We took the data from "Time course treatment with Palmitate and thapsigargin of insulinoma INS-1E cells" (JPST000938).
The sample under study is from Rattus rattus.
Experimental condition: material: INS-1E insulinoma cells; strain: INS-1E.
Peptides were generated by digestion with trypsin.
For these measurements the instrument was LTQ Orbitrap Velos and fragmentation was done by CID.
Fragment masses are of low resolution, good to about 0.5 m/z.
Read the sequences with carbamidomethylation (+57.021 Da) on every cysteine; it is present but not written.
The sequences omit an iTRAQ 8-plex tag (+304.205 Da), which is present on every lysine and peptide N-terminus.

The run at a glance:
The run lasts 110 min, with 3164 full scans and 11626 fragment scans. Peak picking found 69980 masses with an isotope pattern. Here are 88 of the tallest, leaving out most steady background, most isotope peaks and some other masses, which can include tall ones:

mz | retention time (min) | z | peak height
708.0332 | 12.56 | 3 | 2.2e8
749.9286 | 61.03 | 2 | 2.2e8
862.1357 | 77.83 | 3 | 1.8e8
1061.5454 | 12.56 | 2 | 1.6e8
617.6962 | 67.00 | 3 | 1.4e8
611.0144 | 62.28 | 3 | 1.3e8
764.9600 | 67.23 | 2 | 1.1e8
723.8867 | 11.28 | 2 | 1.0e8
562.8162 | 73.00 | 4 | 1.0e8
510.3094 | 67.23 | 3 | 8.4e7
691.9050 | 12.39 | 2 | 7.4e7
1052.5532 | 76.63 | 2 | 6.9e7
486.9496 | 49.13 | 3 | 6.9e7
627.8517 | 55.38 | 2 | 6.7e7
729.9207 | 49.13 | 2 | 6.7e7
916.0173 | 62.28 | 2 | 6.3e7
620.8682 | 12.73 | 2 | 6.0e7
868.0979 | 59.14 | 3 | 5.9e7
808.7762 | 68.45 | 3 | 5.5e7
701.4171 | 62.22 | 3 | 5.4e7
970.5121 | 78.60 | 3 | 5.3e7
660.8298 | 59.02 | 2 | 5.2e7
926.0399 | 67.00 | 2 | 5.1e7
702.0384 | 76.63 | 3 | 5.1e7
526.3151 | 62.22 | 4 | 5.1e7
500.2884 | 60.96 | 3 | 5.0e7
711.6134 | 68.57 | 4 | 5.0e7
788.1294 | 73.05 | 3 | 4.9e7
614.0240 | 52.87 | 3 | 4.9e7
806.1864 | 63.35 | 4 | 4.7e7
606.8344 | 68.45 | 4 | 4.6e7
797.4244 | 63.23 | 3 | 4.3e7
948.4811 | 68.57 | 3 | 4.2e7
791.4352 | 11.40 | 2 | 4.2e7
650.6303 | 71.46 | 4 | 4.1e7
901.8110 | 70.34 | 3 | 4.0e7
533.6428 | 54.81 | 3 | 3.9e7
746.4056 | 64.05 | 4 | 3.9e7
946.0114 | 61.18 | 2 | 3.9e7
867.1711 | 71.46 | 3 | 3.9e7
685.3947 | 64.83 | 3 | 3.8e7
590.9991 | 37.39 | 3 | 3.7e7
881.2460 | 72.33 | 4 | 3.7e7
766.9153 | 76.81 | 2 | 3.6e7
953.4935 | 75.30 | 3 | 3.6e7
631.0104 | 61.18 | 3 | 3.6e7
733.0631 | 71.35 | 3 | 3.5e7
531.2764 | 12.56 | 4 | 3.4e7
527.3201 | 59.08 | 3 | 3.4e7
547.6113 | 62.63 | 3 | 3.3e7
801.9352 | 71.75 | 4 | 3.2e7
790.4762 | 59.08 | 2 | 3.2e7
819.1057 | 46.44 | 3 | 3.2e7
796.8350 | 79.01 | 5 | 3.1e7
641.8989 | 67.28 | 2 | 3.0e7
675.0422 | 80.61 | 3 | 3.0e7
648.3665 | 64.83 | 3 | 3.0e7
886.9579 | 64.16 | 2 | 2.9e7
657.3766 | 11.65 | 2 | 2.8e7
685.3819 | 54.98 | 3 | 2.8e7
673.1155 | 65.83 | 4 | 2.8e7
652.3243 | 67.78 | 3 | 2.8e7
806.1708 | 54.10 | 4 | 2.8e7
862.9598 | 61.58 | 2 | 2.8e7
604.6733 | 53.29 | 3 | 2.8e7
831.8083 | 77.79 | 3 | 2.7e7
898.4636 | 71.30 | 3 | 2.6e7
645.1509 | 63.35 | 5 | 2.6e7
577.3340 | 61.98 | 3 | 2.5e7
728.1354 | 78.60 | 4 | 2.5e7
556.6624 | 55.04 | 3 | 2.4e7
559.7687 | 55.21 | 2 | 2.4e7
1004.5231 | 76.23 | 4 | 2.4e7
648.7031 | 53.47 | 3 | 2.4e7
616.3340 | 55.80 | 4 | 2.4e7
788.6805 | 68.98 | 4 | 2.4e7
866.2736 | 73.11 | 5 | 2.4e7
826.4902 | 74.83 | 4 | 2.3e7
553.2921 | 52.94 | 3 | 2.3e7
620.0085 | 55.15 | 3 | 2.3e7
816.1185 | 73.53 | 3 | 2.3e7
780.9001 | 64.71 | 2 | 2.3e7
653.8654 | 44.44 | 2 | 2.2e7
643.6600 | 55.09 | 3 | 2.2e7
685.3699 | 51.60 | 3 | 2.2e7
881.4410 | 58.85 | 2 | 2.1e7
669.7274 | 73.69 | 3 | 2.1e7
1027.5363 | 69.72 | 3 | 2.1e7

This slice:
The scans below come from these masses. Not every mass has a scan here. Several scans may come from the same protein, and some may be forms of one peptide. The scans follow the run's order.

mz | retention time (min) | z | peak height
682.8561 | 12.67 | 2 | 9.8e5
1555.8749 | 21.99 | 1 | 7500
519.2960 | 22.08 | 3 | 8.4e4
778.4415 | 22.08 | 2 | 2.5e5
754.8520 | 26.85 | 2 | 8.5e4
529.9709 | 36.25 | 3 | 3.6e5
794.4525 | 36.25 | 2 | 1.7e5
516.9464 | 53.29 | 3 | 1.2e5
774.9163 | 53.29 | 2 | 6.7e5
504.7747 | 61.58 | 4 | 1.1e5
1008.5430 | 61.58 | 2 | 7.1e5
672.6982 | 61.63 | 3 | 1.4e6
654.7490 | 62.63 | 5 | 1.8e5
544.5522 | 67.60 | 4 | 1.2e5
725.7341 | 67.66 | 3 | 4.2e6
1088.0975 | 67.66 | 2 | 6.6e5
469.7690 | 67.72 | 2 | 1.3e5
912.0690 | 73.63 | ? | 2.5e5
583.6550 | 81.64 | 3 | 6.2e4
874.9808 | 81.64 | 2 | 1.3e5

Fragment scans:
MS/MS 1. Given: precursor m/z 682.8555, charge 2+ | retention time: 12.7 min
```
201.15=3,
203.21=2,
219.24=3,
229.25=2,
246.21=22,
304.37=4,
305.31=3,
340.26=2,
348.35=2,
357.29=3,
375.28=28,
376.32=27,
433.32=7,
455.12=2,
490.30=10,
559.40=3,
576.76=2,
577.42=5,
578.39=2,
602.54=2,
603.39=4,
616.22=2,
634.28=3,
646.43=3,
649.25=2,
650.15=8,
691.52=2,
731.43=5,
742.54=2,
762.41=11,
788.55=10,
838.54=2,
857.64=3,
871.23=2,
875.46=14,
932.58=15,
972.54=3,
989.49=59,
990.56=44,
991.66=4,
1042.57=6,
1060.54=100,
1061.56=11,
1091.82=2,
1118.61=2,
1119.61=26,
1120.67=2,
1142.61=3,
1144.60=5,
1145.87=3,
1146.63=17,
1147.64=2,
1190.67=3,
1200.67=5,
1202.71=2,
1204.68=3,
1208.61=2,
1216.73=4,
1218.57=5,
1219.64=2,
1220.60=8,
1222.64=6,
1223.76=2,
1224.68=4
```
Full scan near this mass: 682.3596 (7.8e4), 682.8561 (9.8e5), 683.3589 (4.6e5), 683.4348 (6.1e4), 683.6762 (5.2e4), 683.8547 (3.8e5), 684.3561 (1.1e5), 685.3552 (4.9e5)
Peak annotations:
y2 +AR: 246.21
y3 +E: 375.28
y5 +LD: 603.39
y7 +GA: 731.43
y8 +G: 788.55
y9 +S: 875.46
y10 +G: 932.58
y11 +G: 989.49
b1 +A: 376.32
b2 +G: 433.32
b4 +GS: 577.42
b5 +G: 634.28
b6 +G: 691.52
b7 +A: 762.41
b10 +LDE: 1119.61
b11 +A: 1190.67
y2-NH3: 229.25
b4-H2O: 559.40
a1: 348.35
y4 or b3: 490.30
b4 13C: 578.39
b10 13C: 1120.67
ID: AGGSGGALDEAR (99%)

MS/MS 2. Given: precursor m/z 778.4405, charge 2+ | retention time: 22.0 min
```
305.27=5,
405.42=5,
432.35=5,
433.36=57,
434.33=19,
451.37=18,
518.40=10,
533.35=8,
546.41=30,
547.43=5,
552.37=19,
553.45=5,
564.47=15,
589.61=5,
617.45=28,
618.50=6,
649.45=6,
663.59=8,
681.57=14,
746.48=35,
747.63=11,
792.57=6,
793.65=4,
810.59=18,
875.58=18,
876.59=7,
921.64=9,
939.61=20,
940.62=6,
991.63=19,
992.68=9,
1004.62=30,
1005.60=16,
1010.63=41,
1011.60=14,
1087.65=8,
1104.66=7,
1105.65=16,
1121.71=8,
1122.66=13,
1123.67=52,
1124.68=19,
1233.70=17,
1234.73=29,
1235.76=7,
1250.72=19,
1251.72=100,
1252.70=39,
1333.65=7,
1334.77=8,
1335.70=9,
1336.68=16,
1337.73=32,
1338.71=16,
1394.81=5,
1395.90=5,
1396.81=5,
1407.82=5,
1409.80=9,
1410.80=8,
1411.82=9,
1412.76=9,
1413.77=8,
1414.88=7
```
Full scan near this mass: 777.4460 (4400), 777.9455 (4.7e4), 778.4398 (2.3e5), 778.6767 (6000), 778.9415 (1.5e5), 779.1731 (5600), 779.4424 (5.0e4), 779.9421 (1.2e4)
Peak annotations:
y1 +K: 451.37
y2 +T: 552.37
y3 +E: 681.57
y4 +E: 810.59
y5 +E: 939.61
y6 +A: 1010.63
y7 +L: 1123.67
b1 +Q: 433.36
b2 +L: 546.41
b3 +A: 617.45
b4 +E: 746.48
b5 +E: 875.58
b6 +E: 1004.62
b7 +T: 1105.65
y4-H2O: 792.57
y5-H2O: 921.64
b7-H2O: 1087.65
a1: 405.42
a2: 518.40
a3: 589.61
b2 13C: 547.43
y2 13C: 553.45
b3 13C: 618.50
b4 13C: 747.63
b5 13C: 876.59
y5 13C: 940.62
b6 13C: 1005.60
y6 13C: 1011.60
y7 13C: 1124.68
ID: QLAEEETK (99%)

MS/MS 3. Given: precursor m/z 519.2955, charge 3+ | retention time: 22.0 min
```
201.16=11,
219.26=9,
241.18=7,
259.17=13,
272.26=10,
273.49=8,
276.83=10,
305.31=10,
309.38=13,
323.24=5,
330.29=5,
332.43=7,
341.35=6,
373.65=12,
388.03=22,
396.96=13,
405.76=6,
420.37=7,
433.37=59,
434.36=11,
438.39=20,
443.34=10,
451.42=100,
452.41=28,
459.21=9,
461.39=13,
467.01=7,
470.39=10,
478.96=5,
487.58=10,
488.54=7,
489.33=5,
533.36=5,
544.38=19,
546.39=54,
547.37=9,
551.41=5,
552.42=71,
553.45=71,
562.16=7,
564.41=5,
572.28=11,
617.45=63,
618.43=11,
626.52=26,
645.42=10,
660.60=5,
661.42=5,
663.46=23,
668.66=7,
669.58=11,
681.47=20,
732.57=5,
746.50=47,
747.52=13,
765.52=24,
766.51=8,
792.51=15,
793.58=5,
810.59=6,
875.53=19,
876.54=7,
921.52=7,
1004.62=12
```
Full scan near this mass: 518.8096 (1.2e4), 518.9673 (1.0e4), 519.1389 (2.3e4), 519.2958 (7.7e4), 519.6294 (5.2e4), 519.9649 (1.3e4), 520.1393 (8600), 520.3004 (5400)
The same neutral mass as scan 2, in a different charge state and at about the same time. The peaks in common include that scan's b3, b4, b5, b6, y1, y2, y3 and y4.
Peak annotations:
y1 +K: 451.42
y2 +T: 552.42
y2^2+: 276.83
y3 +E: 681.47
y3^2+: 341.35
y4 +E: 810.59
y4^2+: 405.76
y5^2+ +E: 470.39
b1 +Q: 433.37
b2 +L: 546.39
b3 +A: 617.45
b4 +E: 746.50
b4^2+: 373.65
b5 +E: 875.53
b5^2+: 438.39
b6 +E: 1004.62
y3-H2O: 663.46
y4-H2O: 792.51
y4-H2O^2+: 396.96
y5-H2O: 921.52
y5-H2O^2+: 461.39
b7-H2O^2+: 544.38
y1 13C: 452.41
b2 13C: 547.37
b3 13C: 618.43
b4 13C: 747.52
y4-H2O 13C: 793.58
b5 13C: 876.54
ID: QLAEEETK (99%)

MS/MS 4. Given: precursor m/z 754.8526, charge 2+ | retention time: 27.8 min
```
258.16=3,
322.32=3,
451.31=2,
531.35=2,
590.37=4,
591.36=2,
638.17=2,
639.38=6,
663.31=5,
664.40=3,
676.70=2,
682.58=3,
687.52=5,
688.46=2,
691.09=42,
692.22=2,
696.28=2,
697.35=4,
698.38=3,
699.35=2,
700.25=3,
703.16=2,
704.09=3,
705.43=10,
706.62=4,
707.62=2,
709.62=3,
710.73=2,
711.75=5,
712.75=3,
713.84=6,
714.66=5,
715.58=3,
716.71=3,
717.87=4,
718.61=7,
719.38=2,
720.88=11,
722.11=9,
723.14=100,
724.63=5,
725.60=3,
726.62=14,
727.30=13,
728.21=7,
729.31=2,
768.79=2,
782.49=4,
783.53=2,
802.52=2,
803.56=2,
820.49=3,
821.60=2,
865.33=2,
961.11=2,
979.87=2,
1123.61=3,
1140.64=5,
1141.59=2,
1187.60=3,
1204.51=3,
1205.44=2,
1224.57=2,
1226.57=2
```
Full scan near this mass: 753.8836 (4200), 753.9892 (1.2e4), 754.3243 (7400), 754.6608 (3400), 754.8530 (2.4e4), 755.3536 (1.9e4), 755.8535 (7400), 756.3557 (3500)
Peak annotations:
y5: 691.09
y6 +E: 820.49
b8-H2O: 1187.60
y5 13C: 692.22
y6 13C: 821.60
ID: AESPEEEEER (60%)

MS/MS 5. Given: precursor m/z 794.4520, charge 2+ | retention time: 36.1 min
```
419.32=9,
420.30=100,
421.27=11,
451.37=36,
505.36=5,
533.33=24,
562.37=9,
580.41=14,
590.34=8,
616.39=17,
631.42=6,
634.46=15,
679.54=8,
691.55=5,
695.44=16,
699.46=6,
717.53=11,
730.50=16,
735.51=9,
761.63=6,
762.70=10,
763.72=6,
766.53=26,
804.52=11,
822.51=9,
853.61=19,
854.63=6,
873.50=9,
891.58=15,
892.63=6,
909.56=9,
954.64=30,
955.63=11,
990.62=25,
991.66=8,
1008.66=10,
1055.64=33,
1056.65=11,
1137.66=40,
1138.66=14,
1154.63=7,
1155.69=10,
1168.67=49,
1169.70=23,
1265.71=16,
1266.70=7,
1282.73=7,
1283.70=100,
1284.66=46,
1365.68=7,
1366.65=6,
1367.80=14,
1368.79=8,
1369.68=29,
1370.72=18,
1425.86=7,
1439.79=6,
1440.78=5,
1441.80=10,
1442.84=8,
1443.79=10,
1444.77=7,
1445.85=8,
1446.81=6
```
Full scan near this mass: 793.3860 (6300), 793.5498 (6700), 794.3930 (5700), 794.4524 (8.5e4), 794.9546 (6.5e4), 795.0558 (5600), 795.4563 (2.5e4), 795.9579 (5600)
Peak annotations:
y1 +K: 451.37
y2 +E: 580.41
y3 +V: 679.54
y4 +S: 766.53
y5 +S: 853.61
y6 +T: 954.64
y7 +T: 1055.64
y8 +L: 1168.67
b1 +D: 420.30
b2 +L: 533.33
b3 +T: 634.46
b4 +T: 735.51
b5 +S: 822.51
b6 +S: 909.56
b7 +V: 1008.66
b8 +E: 1137.66
y2-H2O: 562.37
b3-H2O: 616.39
b4-H2O: 717.53
b5-H2O: 804.52
b6-H2O: 891.58
b7-H2O: 990.62
a2: 505.36
b1 13C: 421.27
y5 13C: 854.63
b6-H2O 13C: 892.63
y6 13C: 955.63
b7-H2O 13C: 991.66
y7 13C: 1056.65
b8 13C: 1138.66
y8 13C: 1169.70
ID: DLTTSSVEK (99%)

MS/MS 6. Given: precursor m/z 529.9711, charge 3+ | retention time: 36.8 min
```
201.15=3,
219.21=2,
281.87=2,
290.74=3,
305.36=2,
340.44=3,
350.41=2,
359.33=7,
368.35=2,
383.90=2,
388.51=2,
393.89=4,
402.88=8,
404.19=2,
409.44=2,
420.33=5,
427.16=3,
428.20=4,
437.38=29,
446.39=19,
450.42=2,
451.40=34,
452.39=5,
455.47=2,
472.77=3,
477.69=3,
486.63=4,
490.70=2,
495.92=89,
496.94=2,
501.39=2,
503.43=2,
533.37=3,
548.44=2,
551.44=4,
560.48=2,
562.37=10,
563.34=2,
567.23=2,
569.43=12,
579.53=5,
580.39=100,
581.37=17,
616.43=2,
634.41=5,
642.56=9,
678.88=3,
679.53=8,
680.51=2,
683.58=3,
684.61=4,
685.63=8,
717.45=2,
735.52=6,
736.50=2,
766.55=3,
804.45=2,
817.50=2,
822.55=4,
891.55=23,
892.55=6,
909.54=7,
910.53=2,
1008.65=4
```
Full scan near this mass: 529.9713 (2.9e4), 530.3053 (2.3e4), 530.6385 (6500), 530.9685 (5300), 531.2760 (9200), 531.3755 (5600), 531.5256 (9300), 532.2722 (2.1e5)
The same neutral mass as scan 5, in a different charge state. Shared peaks include that scan's b4, b5, b6, b7, y1, y2, y3 and y4.
Peak annotations:
y1 +K: 451.40
y2 +E: 580.39
y2^2+: 290.74
y3 +V: 679.53
y3^2+: 340.44
y4 +S: 766.55
y4^2+: 383.90
b1 +D: 420.33
b2 +L: 533.37
b3 +T: 634.41
b4 +T: 735.52
b4^2+: 368.35
b5 +S: 822.55
b6 +S: 909.54
b6^2+: 455.47
b7 +V: 1008.65
b8^2+ +E: 569.43
y2-H2O: 562.37
b4-H2O^2+: 359.33
b6-H2O: 891.55
b6-H2O^2+: 446.39
b7-H2O^2+: 495.92
y1 13C: 452.39
y2-H2O 13C: 563.34
y2 13C: 581.37
y3 13C: 680.51
b4 13C: 736.50
b6-H2O 13C: 892.55
b6 13C: 910.53
ID: DLTTSSVEK (99%)

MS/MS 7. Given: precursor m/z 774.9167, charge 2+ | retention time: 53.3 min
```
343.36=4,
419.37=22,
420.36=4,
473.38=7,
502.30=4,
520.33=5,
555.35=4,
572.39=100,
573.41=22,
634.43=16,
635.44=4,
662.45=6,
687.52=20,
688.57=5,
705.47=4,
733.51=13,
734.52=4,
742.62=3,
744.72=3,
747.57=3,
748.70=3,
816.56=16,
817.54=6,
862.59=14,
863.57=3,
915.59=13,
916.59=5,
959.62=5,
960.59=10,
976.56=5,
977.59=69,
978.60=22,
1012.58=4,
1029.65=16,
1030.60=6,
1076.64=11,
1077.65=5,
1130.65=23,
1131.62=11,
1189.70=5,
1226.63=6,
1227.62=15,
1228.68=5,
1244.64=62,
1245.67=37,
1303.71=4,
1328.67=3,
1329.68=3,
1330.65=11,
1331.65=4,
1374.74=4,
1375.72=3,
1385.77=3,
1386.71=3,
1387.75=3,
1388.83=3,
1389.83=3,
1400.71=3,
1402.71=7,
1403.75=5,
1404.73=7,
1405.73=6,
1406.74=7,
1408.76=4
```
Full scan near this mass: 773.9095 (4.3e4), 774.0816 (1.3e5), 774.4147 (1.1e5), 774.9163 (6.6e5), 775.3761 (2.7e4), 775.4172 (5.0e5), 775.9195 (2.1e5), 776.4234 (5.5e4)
Peak annotations:
y4: 473.38
y5 +V: 572.39
y6 +D: 687.52
y7 +E: 816.56
y8 +V: 915.59
y9 +N: 1029.65
y10 +T: 1130.65
b1 +N: 419.37
b2 +T: 520.33
b3 +N: 634.43
b4 +V: 733.51
b5 +E: 862.59
b6 +D: 977.59
b7 +V: 1076.64
b8 +L: 1189.70
b9 +N: 1303.71
b10 +A: 1374.74
y3-NH3: 343.36
y5-NH3: 555.35
y9-NH3: 1012.58
b2-H2O: 502.30
b6-H2O: 959.62
b6-NH3: 960.59
a4: 705.47
b1 13C: 420.36
y5 13C: 573.41
b3 13C: 635.44
y6 13C: 688.57
b4 13C: 734.52
y7 13C: 817.54
b5 13C: 863.57
y8 13C: 916.59
b6 13C: 978.60
y9 13C: 1030.60
b7 13C: 1077.65
y10 13C: 1131.62
b10 13C: 1375.72
ID: NTNVEDVLNAR (99%)

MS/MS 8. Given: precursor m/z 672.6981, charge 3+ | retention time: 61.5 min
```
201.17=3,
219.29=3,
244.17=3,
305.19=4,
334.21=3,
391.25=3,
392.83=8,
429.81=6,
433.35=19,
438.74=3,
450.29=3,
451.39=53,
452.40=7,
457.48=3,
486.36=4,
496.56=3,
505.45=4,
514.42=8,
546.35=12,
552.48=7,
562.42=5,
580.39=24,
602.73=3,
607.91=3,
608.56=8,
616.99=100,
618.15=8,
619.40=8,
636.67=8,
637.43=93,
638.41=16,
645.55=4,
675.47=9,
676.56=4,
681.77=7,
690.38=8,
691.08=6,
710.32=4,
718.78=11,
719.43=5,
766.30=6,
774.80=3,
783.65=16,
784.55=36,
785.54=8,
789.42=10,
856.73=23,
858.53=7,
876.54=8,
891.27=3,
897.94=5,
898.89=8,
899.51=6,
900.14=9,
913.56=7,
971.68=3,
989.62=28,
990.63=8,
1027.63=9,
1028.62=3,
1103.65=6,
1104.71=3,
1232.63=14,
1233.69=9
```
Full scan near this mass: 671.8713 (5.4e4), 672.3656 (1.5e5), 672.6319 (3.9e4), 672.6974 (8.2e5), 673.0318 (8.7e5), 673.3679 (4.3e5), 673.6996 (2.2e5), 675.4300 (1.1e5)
Peak annotations:
y1 +K: 451.39
y2 +E: 580.39
y3 +G: 637.43
y4 +F: 784.55
y4^2+: 392.83
y5 +E: 913.56
y5^2+: 457.48
y6 +N: 1027.63
y6^2+: 514.42
b1 +Q: 433.35
b2 +L: 546.35
b3 +E: 675.47
b4 +N: 789.42
b5 +S: 876.54
b6 +L: 989.62
b7 +N: 1103.65
b7^2+: 552.48
b8 +E: 1232.63
b8^2+: 616.99
b9^2+ +F: 690.38
b10^2+ +G: 718.78
b5-H2O: 858.53
b6-H2O: 971.68
b6-H2O^2+: 486.36
b8-H2O^2+: 607.91
b11^2+ or y11-H2O^2+: 783.65
y1 13C: 452.40
y3 13C: 638.41
b3 13C: 676.56
y4 13C: 785.54
b6 13C: 990.63
y6 13C: 1028.62
b7 13C: 1104.71
b8 13C: 1233.69
ID: QLENSLNEFGEK (99%)

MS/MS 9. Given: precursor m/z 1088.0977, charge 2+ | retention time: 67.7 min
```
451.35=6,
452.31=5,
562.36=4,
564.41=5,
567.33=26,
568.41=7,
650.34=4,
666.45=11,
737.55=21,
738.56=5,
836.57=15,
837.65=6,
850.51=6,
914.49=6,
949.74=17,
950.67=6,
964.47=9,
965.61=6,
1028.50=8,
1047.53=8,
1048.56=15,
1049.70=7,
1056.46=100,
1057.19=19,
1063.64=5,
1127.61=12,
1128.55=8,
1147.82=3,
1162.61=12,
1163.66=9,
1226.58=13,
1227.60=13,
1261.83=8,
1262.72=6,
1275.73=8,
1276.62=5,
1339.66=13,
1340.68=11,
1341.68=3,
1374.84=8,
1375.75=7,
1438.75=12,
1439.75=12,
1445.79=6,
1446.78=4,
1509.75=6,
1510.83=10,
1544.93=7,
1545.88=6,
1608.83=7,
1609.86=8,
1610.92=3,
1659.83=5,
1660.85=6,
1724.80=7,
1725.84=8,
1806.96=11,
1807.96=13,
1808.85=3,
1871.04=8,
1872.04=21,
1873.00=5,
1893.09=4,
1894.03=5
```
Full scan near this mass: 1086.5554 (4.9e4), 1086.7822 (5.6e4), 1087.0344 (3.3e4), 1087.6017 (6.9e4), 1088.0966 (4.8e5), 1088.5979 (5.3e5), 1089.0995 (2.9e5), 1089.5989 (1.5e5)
Peak annotations:
y1 +K: 451.35
y3 +SQ: 666.45
y4 +A: 737.55
y5 +V: 836.57
y6 +I: 949.74
y7 +V: 1048.56
y8 +V: 1147.82
y9 +N: 1261.83
y12 +M(ox)AE: 1608.83
b1 +F: 452.31
b2 +D: 567.33
b5 +M(ox)AE: 914.49
b6 +N: 1028.50
b7 +V: 1127.61
b8 +V: 1226.58
b9 +I: 1339.66
b10 +V: 1438.75
b11 +A: 1509.75
b13 +SQ: 1724.80
y2-NH3: 562.36
b2 13C: 568.41
y4 13C: 738.56
y5 13C: 837.65
y6 13C: 950.67
y7 13C: 1049.70
b7 13C: 1128.55
y9 13C: 1262.72
b9 13C: 1340.68
b10 13C: 1439.75
y12 13C: 1609.86
b13 13C: 1725.84
ID: FDM(ox)AENVVIVASQK (99%)

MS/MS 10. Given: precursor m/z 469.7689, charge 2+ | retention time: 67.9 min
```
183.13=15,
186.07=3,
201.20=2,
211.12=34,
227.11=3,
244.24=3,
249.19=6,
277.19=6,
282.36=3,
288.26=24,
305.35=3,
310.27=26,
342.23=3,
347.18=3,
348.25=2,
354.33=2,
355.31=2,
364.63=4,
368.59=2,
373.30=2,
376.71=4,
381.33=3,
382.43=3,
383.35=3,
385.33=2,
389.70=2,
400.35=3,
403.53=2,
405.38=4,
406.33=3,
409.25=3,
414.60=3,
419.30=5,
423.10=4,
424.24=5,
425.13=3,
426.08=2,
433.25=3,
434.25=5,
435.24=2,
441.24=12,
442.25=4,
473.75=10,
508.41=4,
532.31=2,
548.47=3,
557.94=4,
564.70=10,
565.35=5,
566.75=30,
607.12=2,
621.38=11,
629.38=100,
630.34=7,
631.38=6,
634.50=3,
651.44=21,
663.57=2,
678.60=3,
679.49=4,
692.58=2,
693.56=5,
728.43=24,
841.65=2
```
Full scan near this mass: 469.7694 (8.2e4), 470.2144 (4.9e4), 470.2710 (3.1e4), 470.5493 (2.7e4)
Peak annotations: no assignments
ID: unidentified

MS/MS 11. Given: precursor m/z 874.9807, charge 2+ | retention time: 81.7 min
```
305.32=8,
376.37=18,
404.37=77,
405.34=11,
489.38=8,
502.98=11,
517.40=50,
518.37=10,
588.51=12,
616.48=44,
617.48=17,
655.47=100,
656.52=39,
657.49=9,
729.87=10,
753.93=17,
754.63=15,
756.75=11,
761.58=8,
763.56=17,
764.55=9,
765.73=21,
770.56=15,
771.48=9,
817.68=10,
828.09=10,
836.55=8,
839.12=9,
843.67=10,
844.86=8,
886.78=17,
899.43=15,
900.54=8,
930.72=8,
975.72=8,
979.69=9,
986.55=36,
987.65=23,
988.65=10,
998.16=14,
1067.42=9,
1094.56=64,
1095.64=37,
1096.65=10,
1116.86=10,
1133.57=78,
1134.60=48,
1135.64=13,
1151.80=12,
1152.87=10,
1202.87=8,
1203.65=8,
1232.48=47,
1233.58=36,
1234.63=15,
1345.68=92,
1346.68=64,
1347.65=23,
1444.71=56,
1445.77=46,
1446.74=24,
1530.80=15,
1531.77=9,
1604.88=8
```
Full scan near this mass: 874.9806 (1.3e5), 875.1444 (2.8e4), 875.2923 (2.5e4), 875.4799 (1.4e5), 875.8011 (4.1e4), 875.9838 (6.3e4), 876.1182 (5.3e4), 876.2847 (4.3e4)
Peak annotations:
y5: 655.47
y6 +D: 770.56
y7 +E: 899.43
y8 +S: 986.55
y9 +F: 1133.57
y10 +V: 1232.48
y11 +L: 1345.68
b1 +V: 404.37
b2 +L: 517.40
b3 +V: 616.48
b4 +F: 763.56
b6 +SE: 979.69
b7 +D: 1094.56
b8 +G: 1151.80
a1: 376.37
a2: 489.38
a3: 588.51
b1 13C: 405.34
b2 13C: 518.37
b3 13C: 617.48
y5 13C: 656.52
b4 13C: 764.55
y6 13C: 771.48
y7 13C: 900.54
y8 13C: 987.65
b7 13C: 1095.64
y9 13C: 1134.60
b8 13C: 1152.87
y10 13C: 1233.58
y11 13C: 1346.68
ID: VLVFSEDGYFLR (99%)

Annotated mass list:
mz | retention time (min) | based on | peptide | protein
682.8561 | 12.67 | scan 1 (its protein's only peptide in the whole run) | AGGSGGALDEAR | Atad2b (rests on one peptide)
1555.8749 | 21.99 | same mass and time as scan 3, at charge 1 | QLAEEETK | Huwe1
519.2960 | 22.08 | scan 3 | QLAEEETK | Huwe1
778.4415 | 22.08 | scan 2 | QLAEEETK | Huwe1
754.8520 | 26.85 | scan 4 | AESPEEEEER (uncertain) | Huwe1, if the peptide is right
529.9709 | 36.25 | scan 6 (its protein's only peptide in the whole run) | DLTTSSVEK | Map1b (rests on one peptide)
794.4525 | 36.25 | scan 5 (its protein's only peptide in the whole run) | DLTTSSVEK | Map1b (rests on one peptide)
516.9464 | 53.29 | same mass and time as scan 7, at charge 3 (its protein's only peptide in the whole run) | NTNVEDVLNAR | Ccdc43 (rests on one peptide)
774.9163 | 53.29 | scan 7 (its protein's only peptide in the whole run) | NTNVEDVLNAR | Ccdc43 (rests on one peptide)
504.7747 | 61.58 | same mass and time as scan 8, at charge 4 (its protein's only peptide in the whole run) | QLENSLNEFGEK | Tars1 (rests on one peptide)
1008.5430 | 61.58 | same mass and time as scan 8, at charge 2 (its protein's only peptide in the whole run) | QLENSLNEFGEK | Tars1 (rests on one peptide)
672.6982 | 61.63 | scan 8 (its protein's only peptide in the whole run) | QLENSLNEFGEK | Tars1 (rests on one peptide)
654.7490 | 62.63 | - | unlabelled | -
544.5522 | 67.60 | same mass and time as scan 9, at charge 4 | FDM(ox)AENVVIVASQK | Huwe1
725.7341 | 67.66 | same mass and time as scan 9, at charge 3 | FDM(ox)AENVVIVASQK | Huwe1
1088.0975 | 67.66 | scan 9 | FDM(ox)AENVVIVASQK | Huwe1
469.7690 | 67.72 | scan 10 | unlabelled | -
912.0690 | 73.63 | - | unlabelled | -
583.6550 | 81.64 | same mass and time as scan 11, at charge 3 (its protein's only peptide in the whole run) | VLVFSEDGYFLR | Nhlrc3 (rests on one peptide)
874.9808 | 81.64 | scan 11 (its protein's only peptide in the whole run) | VLVFSEDGYFLR | Nhlrc3 (rests on one peptide)

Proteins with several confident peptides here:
- Scans 2, 3 and 9: 2 peptides of HECT, UBA and WWE domain containing E3 ubiquitin protein ligase 1 (Huwe1, A0A0G2JVW5, Rattus norvegicus). These scans cover residues 2602-2609 and 3577-3590 of its 3941 residues. Scan 4 may belong here too.